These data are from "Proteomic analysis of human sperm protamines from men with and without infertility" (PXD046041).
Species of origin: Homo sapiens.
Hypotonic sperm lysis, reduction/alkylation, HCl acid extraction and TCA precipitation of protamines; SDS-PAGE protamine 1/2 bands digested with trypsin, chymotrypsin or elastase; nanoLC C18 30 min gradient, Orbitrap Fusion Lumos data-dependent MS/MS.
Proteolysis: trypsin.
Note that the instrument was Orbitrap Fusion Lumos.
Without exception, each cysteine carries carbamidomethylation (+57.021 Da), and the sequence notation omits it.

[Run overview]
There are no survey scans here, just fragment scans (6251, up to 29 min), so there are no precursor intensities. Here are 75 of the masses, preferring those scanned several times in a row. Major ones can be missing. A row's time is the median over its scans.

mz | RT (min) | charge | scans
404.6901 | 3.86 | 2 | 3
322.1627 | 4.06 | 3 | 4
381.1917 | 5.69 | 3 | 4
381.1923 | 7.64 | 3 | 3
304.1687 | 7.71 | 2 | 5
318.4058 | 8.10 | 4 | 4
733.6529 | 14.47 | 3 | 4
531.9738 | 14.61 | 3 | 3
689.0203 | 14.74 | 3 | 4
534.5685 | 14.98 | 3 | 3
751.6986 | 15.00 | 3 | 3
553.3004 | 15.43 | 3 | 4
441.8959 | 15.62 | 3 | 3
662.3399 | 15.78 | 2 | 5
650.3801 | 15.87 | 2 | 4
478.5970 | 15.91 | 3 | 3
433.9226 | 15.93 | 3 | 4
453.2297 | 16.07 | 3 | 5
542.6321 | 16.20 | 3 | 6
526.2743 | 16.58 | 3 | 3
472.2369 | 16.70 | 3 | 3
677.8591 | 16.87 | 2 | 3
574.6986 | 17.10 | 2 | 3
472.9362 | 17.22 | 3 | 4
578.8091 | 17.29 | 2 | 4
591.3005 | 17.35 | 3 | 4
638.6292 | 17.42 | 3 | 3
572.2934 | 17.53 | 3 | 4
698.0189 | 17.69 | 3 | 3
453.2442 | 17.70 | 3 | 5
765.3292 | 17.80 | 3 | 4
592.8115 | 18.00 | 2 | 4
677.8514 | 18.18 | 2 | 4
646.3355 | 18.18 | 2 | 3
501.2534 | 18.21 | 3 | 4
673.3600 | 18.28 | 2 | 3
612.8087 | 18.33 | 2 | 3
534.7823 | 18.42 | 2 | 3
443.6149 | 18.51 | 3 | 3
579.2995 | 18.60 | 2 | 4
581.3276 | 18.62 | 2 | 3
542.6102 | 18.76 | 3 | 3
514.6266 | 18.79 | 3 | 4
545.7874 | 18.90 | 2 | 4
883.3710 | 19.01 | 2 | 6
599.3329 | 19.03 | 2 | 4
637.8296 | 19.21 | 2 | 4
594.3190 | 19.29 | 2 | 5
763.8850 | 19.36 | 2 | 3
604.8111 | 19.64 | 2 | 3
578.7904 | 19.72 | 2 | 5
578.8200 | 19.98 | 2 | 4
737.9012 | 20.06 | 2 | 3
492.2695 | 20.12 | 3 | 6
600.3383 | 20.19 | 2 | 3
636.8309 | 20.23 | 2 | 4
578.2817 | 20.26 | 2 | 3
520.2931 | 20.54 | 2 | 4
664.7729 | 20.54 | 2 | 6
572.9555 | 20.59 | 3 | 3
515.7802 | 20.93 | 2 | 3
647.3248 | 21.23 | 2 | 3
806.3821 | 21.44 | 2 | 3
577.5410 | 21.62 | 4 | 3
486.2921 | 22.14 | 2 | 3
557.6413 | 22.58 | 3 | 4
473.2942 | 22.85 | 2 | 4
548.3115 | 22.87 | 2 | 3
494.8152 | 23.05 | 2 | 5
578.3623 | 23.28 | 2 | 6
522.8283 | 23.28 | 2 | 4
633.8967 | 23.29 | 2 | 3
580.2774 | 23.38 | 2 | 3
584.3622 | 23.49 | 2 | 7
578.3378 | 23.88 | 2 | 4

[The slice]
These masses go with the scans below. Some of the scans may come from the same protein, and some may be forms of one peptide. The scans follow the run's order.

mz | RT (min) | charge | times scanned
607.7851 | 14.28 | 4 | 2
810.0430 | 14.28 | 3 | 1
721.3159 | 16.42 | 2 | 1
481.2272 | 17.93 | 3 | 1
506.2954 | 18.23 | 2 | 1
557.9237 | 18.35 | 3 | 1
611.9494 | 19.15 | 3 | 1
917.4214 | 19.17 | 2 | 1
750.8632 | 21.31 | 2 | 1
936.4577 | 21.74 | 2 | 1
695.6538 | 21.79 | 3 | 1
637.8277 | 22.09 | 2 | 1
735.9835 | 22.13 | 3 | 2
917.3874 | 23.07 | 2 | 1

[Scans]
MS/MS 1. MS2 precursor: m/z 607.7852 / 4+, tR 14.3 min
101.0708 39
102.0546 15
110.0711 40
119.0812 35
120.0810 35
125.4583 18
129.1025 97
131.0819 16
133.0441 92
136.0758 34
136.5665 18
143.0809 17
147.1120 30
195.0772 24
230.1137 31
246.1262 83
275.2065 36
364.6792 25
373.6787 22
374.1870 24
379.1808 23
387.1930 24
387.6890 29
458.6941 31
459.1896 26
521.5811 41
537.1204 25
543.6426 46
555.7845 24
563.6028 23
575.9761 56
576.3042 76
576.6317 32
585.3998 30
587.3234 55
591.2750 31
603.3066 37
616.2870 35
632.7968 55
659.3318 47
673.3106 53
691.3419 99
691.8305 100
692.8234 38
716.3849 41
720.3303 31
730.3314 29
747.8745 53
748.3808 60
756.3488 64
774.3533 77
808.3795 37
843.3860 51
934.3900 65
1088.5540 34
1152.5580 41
Proposed peptide: CLRGEGTCITQNSQQCM[Oxidation]LKK, probable, 90%
Source protein: Acrosomal protein SP-10 (ACRV1, P26436)
Explained peaks: immonium Q at 101.0708 | immonium E at 102.0546 | y1-H2O at 129.1025 | a1 at 133.0441 | y1 at 147.1120 | a2 at 246.1262 | y2 at 275.2065 | b7++ at 387.6890 | b8-H2O++ at 458.6941 | b8-NH3++ at 459.1896 | b5 at 616.2870 | y11-CH4SO++ at 659.3318 | b6 at 673.3106 | y11++ at 691.3419 | b13-H2O++ at 730.3314 | y12++ at 747.8745 | y12++ isotope at 748.3808 | b7-H2O at 756.3488 | b7 at 774.3533 | b8 at 934.3900 | y9-CH4SO at 1088.5540 | y9 at 1152.5580

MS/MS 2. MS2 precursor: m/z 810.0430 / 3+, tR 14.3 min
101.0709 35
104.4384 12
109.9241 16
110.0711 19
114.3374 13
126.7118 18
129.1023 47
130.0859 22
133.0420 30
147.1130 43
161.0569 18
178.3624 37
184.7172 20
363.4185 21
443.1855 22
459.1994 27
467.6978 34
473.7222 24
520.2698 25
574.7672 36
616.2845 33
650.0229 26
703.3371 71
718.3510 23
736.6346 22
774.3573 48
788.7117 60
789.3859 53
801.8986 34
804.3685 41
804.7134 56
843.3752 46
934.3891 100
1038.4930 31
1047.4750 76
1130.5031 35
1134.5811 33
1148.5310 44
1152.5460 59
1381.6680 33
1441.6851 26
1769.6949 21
The same neutral mass as scan 1, in a different charge state and at about the same time. The peaks in common include scan 1's b5, b7, b8, y1 and y9.
Proposed peptide: CLRGEGTCITQNSQQCM[Oxidation]LKK, probable, 90%
Source protein: Acrosomal protein SP-10 (ACRV1, P26436)
Explained peaks: immonium Q at 101.0709 | y1-H2O at 129.1023 | y1-NH3 at 130.0859 | a1 at 133.0420 | y1 at 147.1130 | b8++ at 467.6978 | b10++ at 574.7672 | b5 at 616.2845 | b7 at 774.3573 | precursor-CH4SO+++ at 788.7117 | precursor-NH3+++ at 804.3685 | b8 at 934.3891 | y8 at 1038.4930 | b9 at 1047.4750 | b10-H2O at 1130.5031 | b10 at 1148.5310 | y9 at 1152.5460 | y11 at 1381.6680

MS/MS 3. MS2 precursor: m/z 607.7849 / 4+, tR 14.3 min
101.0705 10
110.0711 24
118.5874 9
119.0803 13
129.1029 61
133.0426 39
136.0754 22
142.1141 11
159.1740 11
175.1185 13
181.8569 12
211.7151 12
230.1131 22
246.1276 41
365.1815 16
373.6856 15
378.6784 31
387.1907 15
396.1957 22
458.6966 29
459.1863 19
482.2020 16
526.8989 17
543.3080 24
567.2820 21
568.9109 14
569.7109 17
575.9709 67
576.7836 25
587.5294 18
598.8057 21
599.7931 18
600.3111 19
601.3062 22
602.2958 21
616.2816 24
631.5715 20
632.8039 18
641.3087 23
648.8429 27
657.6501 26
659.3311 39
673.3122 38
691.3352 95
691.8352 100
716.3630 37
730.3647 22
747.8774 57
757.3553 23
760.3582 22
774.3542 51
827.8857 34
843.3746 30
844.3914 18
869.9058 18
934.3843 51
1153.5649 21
Same precursor as scan 1 and at about the same time. Shared peaks include that scan's b5, b6, b7, b8, y11++ and y12++.
Proposed peptide: CLRGEGTCITQNSQQCM[Oxidation]LKK, probable, 90%
Source protein: Acrosomal protein SP-10 (ACRV1, P26436)
Explained peaks: immonium Q at 101.0705 | y1-H2O at 129.1029 | a1 at 133.0426 | a2 at 246.1276 | b7-H2O++ at 378.6784 | b8-H2O++ at 458.6966 | b8-NH3++ at 459.1863 | y9++ at 576.7836 | b5 at 616.2816 | y11-CH4SO++ at 659.3311 | b6 at 673.3122 | y11++ at 691.3352 | y11++ isotope at 691.8352 | y12++ at 747.8774 | b7 at 774.3542 | y13++ at 827.8857 | y14-NH3++ at 869.9058 | b8 at 934.3843

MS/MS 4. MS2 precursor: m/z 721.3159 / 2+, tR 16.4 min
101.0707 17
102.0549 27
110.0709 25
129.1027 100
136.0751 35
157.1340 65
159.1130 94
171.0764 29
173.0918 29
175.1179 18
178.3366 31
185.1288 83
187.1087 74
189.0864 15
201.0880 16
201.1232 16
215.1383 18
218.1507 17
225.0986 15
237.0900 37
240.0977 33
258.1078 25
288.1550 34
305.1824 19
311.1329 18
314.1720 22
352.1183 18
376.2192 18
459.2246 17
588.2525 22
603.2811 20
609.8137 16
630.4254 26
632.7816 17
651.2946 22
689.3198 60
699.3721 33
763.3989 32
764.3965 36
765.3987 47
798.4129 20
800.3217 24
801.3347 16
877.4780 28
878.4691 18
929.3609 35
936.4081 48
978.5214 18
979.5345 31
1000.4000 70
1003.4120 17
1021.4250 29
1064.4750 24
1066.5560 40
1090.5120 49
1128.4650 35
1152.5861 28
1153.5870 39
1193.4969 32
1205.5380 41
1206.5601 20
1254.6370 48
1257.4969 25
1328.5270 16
Proposed peptide: LAEQAERYEDM[Oxidation]A, confident, 99%
Source protein: 14-3-3 protein sigma (SFN, P31947)
Explained peaks: immonium Q at 101.0707 | immonium E at 102.0549 | immonium Y at 136.0751 | a2 at 157.1340 | y2-CH4SO at 173.0918 | b2 at 185.1288 | y2 at 237.0900 | b3 at 314.1720 | y3 at 352.1183 | b10++ at 603.2811 | precursor-CH4SO++ at 689.3198 | b7 at 798.4129 | y6 at 800.3217 | y7 at 929.3609 | y8-CH4SO at 936.4081 | y8 at 1000.4000 | b9 at 1090.5120 | y9 at 1128.4650 | y10-CH4SO at 1193.4969 | b10 at 1205.5380 | y10 at 1257.4969 | y11 at 1328.5270

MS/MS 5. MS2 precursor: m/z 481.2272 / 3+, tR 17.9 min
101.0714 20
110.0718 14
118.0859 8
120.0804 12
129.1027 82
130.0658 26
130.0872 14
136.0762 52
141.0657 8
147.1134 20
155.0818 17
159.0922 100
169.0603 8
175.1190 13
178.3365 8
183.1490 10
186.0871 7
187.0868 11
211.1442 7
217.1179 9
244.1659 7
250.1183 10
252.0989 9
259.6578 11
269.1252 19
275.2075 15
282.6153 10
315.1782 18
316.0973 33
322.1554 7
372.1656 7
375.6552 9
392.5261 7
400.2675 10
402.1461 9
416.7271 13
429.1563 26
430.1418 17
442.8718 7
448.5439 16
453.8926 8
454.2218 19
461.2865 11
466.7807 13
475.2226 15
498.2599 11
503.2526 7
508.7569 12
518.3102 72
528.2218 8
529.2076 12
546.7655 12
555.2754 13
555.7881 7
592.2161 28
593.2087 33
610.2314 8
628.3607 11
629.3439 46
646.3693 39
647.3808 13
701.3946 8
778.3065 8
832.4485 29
Proposed peptide: QGM[Oxidation]NYWQGWKK, confident, 99%
Source protein: Lysozyme-like protein 1 (LYZL1, Q6UWQ5) (or a close relative)
Explained peaks: a1 at 101.0714 | y1-H2O at 129.1027 | y1-NH3 at 130.0872 | immonium Y at 136.0762 | y1 at 147.1134 | immonium W at 159.0922 | b2-NH3 at 169.0603 | b2 at 186.0871 | y4++ at 259.6578 | b3-CH4SO at 269.1252 | y2 at 275.2075 | y5-NH3++ at 315.1782 | b3-NH3 at 316.0973 | internal WQG at 372.1656 | y6++ at 416.7271 | b4-H2O at 429.1563 | b4-NH3 at 430.1418 | y3 at 461.2865 | precursor-H2O+++ at 475.2226 | y7++ at 498.2599 | y4 at 518.3102 | y8-NH3++ at 546.7655 | y8++ at 555.2754 | b5-H2O at 592.2161 | b5-NH3 at 593.2087 | b5 at 610.2314 | y5-NH3 at 629.3439 | y5 at 646.3693 | b6-H2O at 778.3065 | y6 at 832.4485

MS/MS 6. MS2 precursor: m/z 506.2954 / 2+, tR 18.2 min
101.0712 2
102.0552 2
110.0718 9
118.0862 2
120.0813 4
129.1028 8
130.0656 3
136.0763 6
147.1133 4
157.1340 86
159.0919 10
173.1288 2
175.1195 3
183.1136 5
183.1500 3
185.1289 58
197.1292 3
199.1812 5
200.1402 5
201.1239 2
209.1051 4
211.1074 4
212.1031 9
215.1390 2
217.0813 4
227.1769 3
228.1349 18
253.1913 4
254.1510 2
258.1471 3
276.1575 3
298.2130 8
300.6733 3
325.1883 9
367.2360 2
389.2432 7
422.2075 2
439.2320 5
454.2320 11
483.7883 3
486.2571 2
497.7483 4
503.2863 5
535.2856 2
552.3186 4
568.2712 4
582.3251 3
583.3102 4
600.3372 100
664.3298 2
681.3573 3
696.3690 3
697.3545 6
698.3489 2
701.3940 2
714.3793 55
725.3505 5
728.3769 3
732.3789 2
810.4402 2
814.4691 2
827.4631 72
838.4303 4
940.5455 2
Proposed peptide: ALLNPNLEK, confident, 99%
Source protein: Lysozyme-like protein 4 (LYZL4, Q96KX0)
Explained peaks: immonium E at 102.0552 | y1-H2O at 129.1028 | y1 at 147.1133 | a2 at 157.1340 | b2 at 185.1289 | internal LL-CO at 199.1812 | internal LN-CO at 200.1402 | internal NP at 212.1031 | internal LL at 227.1769 | internal LN at 228.1349 | y2-H2O at 258.1471 | y2 at 276.1575 | b3 at 298.2130 | y5++ at 300.6733 | internal LNP at 325.1883 | y3 at 389.2432 | internal LNPN at 439.2320 | internal PNLE at 454.2320 | y4-NH3 at 486.2571 | y4 at 503.2863 | y5-H2O at 582.3251 | y5-NH3 at 583.3102 | y5 at 600.3372 | y6-H2O at 696.3690 | y6-NH3 at 697.3545 | y6 at 714.3793 | y7-NH3 at 810.4402 | y7 at 827.4631 | y8 at 940.5455

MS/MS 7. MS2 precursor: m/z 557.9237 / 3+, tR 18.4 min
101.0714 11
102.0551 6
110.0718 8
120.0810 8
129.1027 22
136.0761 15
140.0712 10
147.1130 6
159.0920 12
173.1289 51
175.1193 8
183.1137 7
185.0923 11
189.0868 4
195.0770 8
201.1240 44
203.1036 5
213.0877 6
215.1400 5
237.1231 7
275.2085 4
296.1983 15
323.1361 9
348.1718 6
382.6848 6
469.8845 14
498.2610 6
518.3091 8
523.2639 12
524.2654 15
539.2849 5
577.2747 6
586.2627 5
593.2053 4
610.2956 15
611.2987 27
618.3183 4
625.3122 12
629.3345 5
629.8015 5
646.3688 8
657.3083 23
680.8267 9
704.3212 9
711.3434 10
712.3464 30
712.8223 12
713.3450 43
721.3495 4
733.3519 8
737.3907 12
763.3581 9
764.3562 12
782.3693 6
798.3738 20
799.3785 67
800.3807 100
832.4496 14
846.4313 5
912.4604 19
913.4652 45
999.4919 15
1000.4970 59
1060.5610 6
Against scan 5, this peptide measures about 230.09 Da heavier. Shared peaks include that scan's y1, y2, y4, y5, y6 and y7++.
Proposed peptide: ETQGM[Oxidation]NYWQGWKK, probable, 90%
Source protein: Lysozyme-like protein 1 (LYZL1, Q6UWQ5) (or a close relative)
Explained peaks: immonium Q at 101.0714 | a1 at 102.0551 | y1-H2O at 129.1027 | immonium Y at 136.0761 | y1 at 147.1130 | immonium W at 159.0920 | a2 at 203.1036 | b2-H2O at 213.0877 | y2 at 275.2085 | y7++ at 498.2610 | y4 at 518.3091 | y10-CH4SO++ at 625.3122 | y5 at 646.3688 | y10++ at 657.3083 | y11-NH3++ at 712.8223 | y12-NH3++ at 763.3581 | y6 at 832.4496

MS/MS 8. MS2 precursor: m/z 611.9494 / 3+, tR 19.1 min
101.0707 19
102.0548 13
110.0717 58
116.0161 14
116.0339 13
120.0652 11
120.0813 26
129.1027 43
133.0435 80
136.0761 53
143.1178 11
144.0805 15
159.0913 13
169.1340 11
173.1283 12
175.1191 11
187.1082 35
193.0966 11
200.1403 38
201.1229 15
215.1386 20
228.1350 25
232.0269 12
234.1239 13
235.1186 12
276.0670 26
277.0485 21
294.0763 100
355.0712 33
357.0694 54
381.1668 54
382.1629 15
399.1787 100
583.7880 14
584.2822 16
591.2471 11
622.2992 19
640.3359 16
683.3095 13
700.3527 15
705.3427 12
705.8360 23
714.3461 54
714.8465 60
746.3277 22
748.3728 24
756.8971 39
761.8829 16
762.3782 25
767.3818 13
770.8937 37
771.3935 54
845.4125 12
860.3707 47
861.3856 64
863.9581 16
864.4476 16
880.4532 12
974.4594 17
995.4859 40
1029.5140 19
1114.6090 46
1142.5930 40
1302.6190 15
Proposed peptide: NFHPSYNINRPSICD, confident, 99%
Source protein: Piercer of microtubule wall 1 protein (PIERCE1, Q5BN46)
Explained peaks: immonium H at 110.0717 | y1-H2O at 116.0339 | immonium F at 120.0813 | immonium C(cam) at 133.0435 | immonium Y at 136.0761 | internal SI-CO at 173.1283 | internal NI-CO at 200.1403 | internal SI at 201.1229 | internal NI at 228.1350 | a2 at 234.1239 | internal HP at 235.1186 | y2-H2O at 276.0670 | y2 at 294.0763 | b3-H2O at 381.1668 | b3 at 399.1787 | y5 at 591.2471 | b10++ at 622.2992 | b12-H2O++ at 705.3427 | b12-NH3++ at 705.8360 | b12++ at 714.3461 | b12++ isotope at 714.8465 | b6 at 746.3277 | b13-H2O++ at 761.8829 | b13-NH3++ at 762.3782 | b13++ at 770.8937 | b13++ isotope at 771.3935 | b7 at 860.3707 | y7 at 861.3856

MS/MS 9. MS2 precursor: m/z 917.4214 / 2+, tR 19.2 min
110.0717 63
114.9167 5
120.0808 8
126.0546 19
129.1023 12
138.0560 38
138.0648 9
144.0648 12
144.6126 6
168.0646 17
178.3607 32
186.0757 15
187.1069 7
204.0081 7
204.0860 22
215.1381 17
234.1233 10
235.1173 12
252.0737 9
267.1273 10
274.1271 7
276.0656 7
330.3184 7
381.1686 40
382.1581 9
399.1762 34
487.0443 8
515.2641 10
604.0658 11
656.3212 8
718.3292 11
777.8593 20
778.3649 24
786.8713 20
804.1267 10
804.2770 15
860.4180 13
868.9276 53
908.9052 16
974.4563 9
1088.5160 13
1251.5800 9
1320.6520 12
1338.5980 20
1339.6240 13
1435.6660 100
Proposed peptide: NFHPSYNINRPSICD, probable, 90%
Source protein: Piercer of microtubule wall 1 protein (PIERCE1, Q5BN46)
Explained peaks: immonium H at 110.0717 | immonium F at 120.0808 | a2 at 234.1233 | internal HP at 235.1173 | y2-H2O at 276.0656 | b3-H2O at 381.1686 | b3-NH3 at 382.1581 | b3 at 399.1762 | y12++ at 718.3292 | y13-H2O++ at 777.8593 | y13-NH3++ at 778.3649 | y13++ at 786.8713 | precursor-NH3++ at 908.9052 | y8 at 974.4563 | y9 at 1088.5160 | y10 at 1251.5800 | y11 at 1338.5980 | y12 at 1435.6660

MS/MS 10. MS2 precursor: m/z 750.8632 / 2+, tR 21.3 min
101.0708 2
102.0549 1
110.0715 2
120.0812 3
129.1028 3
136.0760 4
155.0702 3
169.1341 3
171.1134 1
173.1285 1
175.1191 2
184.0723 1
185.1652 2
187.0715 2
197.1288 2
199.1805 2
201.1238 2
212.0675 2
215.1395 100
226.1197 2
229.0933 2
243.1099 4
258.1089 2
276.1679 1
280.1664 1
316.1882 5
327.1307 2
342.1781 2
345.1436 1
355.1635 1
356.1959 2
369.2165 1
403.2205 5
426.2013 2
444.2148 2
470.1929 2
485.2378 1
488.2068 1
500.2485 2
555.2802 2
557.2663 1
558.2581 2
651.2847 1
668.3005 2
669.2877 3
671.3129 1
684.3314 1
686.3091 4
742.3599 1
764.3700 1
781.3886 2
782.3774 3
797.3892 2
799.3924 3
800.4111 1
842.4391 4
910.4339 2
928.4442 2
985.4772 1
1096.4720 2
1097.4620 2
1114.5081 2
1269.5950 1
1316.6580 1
Proposed peptide: ADGTVNQIEGEATPV, confident, 99%
Source protein: Apolipoprotein D (APOD, P05090)
Explained peaks: immonium Q at 101.0708 | immonium E at 102.0549 | internal TV-CO at 173.1285 | b2 at 187.0715 | y2-H2O at 197.1288 | internal TV at 201.1238 | y2 at 215.1395 | internal NQ at 243.1099 | internal GEA at 258.1089 | y3 at 316.1882 | b4-H2O at 327.1307 | internal VNQ at 342.1781 | b4 at 345.1436 | internal NQI at 356.1959 | y4-H2O at 369.2165 | b5-H2O at 426.2013 | b5 at 444.2148 | internal NQIE at 485.2378 | y6-H2O at 555.2802 | b6 at 558.2581 | b7-H2O at 668.3005 | b7-NH3 at 669.2877 | y7-H2O at 684.3314 | b7 at 686.3091 | precursor-NH3++ at 742.3599 | b8-H2O at 781.3886 | b8-NH3 at 782.3774 | y8-H2O at 797.3892 | b8 at 799.3924 | b9-H2O at 910.4339 | b9 at 928.4442 | b10 at 985.4772 | b11-H2O at 1096.4720 | b11-NH3 at 1097.4620 | b11 at 1114.5081

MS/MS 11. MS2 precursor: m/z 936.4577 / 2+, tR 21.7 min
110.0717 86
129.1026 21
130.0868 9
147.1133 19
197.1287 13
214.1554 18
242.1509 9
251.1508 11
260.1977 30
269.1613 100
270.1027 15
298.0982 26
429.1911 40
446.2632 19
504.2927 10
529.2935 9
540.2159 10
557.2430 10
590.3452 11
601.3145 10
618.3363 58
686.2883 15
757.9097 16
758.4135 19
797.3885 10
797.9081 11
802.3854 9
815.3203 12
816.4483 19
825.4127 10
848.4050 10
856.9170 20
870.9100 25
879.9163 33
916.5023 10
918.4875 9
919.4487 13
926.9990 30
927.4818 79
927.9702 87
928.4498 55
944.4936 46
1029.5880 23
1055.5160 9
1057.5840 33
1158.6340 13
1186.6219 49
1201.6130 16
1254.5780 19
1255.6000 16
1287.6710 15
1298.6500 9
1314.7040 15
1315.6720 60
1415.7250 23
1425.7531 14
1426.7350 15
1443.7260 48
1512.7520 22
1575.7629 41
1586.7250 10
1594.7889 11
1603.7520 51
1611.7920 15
Proposed peptide: RLSFNPTQLEEQCHI, confident, 99%
Source protein: Beta-lactoglobulin (LGB, P02754, Bos taurus), a common contaminant
Explained peaks: immonium H at 110.0717 | internal QL-CO at 214.1554 | internal QL at 242.1509 | y2-H2O at 251.1508 | y2 at 269.1613 | internal CH-CO at 270.1027 | internal CH at 298.0982 | y3 at 429.1911 | b4 at 504.2927 | b9++ at 529.2935 | a5 at 590.3452 | b5-NH3 at 601.3145 | b5 at 618.3363 | y5 at 686.2883 | b13++ at 802.3854 | b14++ at 870.9100 | a8 at 916.5023 | b8 at 944.4936 | a9 at 1029.5880 | b9 at 1057.5840 | a10 at 1158.6340 | b10 at 1186.6219 | y10 at 1254.5780 | a11 at 1287.6710 | b11-NH3 at 1298.6500 | b11 at 1315.6720 | a12 at 1415.7250 | b12 at 1443.7260 | a13 at 1575.7629 | b13-NH3 at 1586.7250 | b13 at 1603.7520

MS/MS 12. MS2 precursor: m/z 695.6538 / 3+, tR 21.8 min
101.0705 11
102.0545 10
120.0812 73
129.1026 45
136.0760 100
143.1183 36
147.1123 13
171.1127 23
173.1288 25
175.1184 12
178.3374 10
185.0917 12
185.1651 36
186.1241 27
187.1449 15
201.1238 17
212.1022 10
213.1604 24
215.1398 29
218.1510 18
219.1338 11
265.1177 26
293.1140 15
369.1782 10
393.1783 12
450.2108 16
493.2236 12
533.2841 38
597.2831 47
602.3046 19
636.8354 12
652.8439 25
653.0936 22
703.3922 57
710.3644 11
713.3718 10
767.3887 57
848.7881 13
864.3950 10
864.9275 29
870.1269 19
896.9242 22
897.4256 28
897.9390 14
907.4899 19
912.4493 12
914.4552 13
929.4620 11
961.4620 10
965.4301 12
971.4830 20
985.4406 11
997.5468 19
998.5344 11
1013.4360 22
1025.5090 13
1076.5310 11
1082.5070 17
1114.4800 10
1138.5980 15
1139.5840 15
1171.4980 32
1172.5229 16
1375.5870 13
Proposed peptide: YENTREGYTGFGLFQM[Oxidation]R, confident, 99%
Source protein: Lysozyme-like protein 4 (LYZL4, Q96KX0)
Explained peaks: immonium Q at 101.0705 | immonium E at 102.0545 | immonium F at 120.0812 | immonium Y at 136.0760 | y1 at 175.1184 | a2 at 265.1177 | b2 at 293.1140 | y3 at 450.2108 | y4-CH4SO at 533.2841 | y4 at 597.2831 | y6-CH4SO at 703.3922 | y5 at 710.3644 | y6 at 767.3887 | y15-CH4SO++ at 864.9275 | y15++ at 896.9242 | y7-NH3 at 897.4256 | y7 at 914.4552 | y16++ at 961.4620 | y8 at 971.4830 | a8 at 985.4406 | b8 at 1013.4360 | b9 at 1114.4800 | b10 at 1171.4980 | b12 at 1375.5870

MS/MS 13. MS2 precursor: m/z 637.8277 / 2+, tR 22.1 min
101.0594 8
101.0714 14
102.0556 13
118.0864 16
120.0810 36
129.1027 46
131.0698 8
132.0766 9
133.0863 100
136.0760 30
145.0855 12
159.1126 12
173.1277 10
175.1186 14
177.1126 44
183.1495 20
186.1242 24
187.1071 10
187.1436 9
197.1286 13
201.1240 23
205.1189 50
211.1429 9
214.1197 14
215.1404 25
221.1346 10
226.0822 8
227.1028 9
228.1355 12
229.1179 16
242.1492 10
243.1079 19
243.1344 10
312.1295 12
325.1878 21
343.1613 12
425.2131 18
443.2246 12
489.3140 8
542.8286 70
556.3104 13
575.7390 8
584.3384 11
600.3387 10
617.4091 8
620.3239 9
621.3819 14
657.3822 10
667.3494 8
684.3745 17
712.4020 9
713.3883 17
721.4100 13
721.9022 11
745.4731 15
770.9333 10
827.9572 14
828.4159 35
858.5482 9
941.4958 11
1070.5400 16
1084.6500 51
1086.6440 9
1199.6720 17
Proposed peptide: LGKDAVEDLESV, probable, 90%
Source protein: Dermcidin (DCD, P81605), a common contaminant
Explained peaks: immonium E at 102.0556 | y1 at 118.0864 | y2-H2O at 187.1071 | y2 at 205.1189 | b6 at 584.3384 | b7 at 713.3883 | b8 at 828.4159 | b9 at 941.4958 | b10 at 1070.5400

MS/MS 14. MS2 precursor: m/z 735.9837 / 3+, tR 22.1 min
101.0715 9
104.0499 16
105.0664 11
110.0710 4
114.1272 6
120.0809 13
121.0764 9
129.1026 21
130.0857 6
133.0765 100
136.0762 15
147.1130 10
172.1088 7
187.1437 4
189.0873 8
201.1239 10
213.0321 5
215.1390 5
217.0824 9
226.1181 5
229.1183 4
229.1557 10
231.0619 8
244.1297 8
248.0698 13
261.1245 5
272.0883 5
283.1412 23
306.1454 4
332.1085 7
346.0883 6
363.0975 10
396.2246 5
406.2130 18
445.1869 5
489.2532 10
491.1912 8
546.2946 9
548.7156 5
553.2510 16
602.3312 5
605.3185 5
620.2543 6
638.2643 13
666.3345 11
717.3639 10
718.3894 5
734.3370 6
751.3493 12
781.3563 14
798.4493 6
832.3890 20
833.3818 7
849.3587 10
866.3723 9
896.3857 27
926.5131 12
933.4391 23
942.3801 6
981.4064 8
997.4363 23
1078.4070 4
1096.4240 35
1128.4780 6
Proposed peptide: SCDKFLDDDLTDDIM[Oxidation]CVK, confident, 99%
Source protein: Alpha-lactalbumin (LALBA, P00711, Bos taurus), a common contaminant
Explained peaks: immonium M at 104.0499 | immonium F at 120.0809 | y1-H2O at 129.1026 | y1-NH3 at 130.0857 | y1 at 147.1130 | internal LT-CO at 187.1437 | internal TD-CO at 189.0873 | internal LD-CO at 201.1239 | internal LT at 215.1390 | internal TD at 217.0824 | internal LD at 229.1183 | y2-NH3 at 229.1557 | internal DD at 231.0619 | internal DK at 244.1297 | b2 at 248.0698 | internal TDD at 332.1085 | internal DDD at 346.0883 | b3 at 363.0975 | y3 at 406.2130 | y4-CH4SO at 489.2532 | b4 at 491.1912 | b9++ at 548.7156 | y4 at 553.2510 | y5-CH4SO at 602.3312 | b5-H2O at 620.2543 | b5 at 638.2643 | y5 at 666.3345 | y6-CH4SO at 717.3639 | b6 at 751.3493 | y6 at 781.3563 | y7-CH4SO at 832.3890 | b7-NH3 at 849.3587 | b7 at 866.3723 | y7 at 896.3857 | y8-CH4SO at 933.4391 | b8 at 981.4064 | y8 at 997.4363 | b9-H2O at 1078.4070 | b9 at 1096.4240

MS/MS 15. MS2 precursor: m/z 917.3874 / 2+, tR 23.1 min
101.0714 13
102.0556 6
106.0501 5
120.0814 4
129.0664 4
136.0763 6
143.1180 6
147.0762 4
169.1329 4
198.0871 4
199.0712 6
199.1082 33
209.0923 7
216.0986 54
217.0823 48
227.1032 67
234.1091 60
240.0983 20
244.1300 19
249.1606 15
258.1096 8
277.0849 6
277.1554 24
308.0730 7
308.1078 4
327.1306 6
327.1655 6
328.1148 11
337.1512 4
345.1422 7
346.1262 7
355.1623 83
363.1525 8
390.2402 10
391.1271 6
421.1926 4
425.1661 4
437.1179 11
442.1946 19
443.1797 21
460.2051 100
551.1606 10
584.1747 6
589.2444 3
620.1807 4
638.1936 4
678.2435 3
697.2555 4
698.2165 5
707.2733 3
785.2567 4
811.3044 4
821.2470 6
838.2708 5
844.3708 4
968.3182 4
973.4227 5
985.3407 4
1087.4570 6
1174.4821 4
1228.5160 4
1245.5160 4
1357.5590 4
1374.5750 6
Proposed peptide: YLLFCM[Oxidation]ENSAEPEQS, confident, 99%
Source protein: Beta-lactoglobulin (LGB, P02754, Bos taurus), a common contaminant
Explained peaks: immonium Q at 101.0714 | immonium E at 102.0556 | y1 at 106.0501 | immonium F at 120.0814 | immonium Y at 136.0763 | internal EP-CO at 199.1082 | internal EP-H2O at 209.0923 | y2-H2O at 216.0986 | y2-NH3 at 217.0823 | internal EP at 227.1032 | y2 at 234.1091 | internal EQ-H2O at 240.0983 | a2 at 249.1606 | internal EQ at 258.1096 | internal M[Oxidation]E at 277.0849 | b2 at 277.1554 | internal CM[Oxidation] at 308.0730 | internal FC at 308.1078 | internal PEQ-H2O at 337.1512 | y3-H2O at 345.1422 | y3-NH3 at 346.1262 | internal PEQ at 355.1623 | y3 at 363.1525 | b3 at 390.2402 | internal M[Oxidation]EN at 391.1271 | internal LFC at 421.1926 | internal CM[Oxidation]E at 437.1179 | y4-H2O at 442.1946 | y4-NH3 at 443.1797 | y4 at 460.2051 | internal CM[Oxidation]EN at 551.1606 | y5 at 589.2444 | b6 at 844.3708 | b7 at 973.4227 | b8 at 1087.4570 | b10-NH3 at 1228.5160 | b11-NH3 at 1357.5590 | b11 at 1374.5750

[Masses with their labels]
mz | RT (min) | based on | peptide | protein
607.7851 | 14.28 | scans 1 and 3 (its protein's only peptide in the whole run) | CLRGEGTCITQNSQQCM[Oxidation]LKK | ACRV1 (rests on one peptide)
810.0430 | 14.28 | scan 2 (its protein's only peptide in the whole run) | CLRGEGTCITQNSQQCM[Oxidation]LKK | ACRV1 (rests on one peptide)
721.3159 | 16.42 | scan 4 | LAEQAERYEDM[Oxidation]A | SFN
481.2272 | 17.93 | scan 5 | QGM[Oxidation]NYWQGWKK | LYZL1 (or a close relative)
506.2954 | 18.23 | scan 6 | ALLNPNLEK | LYZL4
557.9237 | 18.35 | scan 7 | ETQGM[Oxidation]NYWQGWKK | LYZL1 (or a close relative)
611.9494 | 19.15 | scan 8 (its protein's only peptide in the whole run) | NFHPSYNINRPSICD | PIERCE1 (rests on one peptide)
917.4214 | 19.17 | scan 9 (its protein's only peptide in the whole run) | NFHPSYNINRPSICD | PIERCE1 (rests on one peptide)
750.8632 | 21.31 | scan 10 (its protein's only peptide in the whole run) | ADGTVNQIEGEATPV | APOD (rests on one peptide)
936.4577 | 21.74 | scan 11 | RLSFNPTQLEEQCHI | LGB of Bos taurus, a contaminant
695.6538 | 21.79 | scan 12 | YENTREGYTGFGLFQM[Oxidation]R | LYZL4
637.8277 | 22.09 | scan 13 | LGKDAVEDLESV | DCD, a contaminant
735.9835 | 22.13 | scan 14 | SCDKFLDDDLTDDIM[Oxidation]CVK | LALBA of Bos taurus, a contaminant
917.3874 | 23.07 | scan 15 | YLLFCM[Oxidation]ENSAEPEQS | LGB of Bos taurus, a contaminant

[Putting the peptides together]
- Scans 5 and 7: 2 peptides of Lysozyme-like protein 1 (LYZL1, Q6UWQ5). These scans cover residues 119-131 of its 148 residues. Each could also come from a close relative.
- Scans 6 and 12: 2 peptides of Lysozyme-like protein 4 (LYZL4, Q96KX0). These scans cover residues 63-79 and 98-106 of its 146 residues.
- Scans 11 and 15: 2 peptides of Beta-lactoglobulin (LGB, P02754, Bos taurus), a common contaminant. These scans cover residues 118-132 and 164-178 of its 178 residues.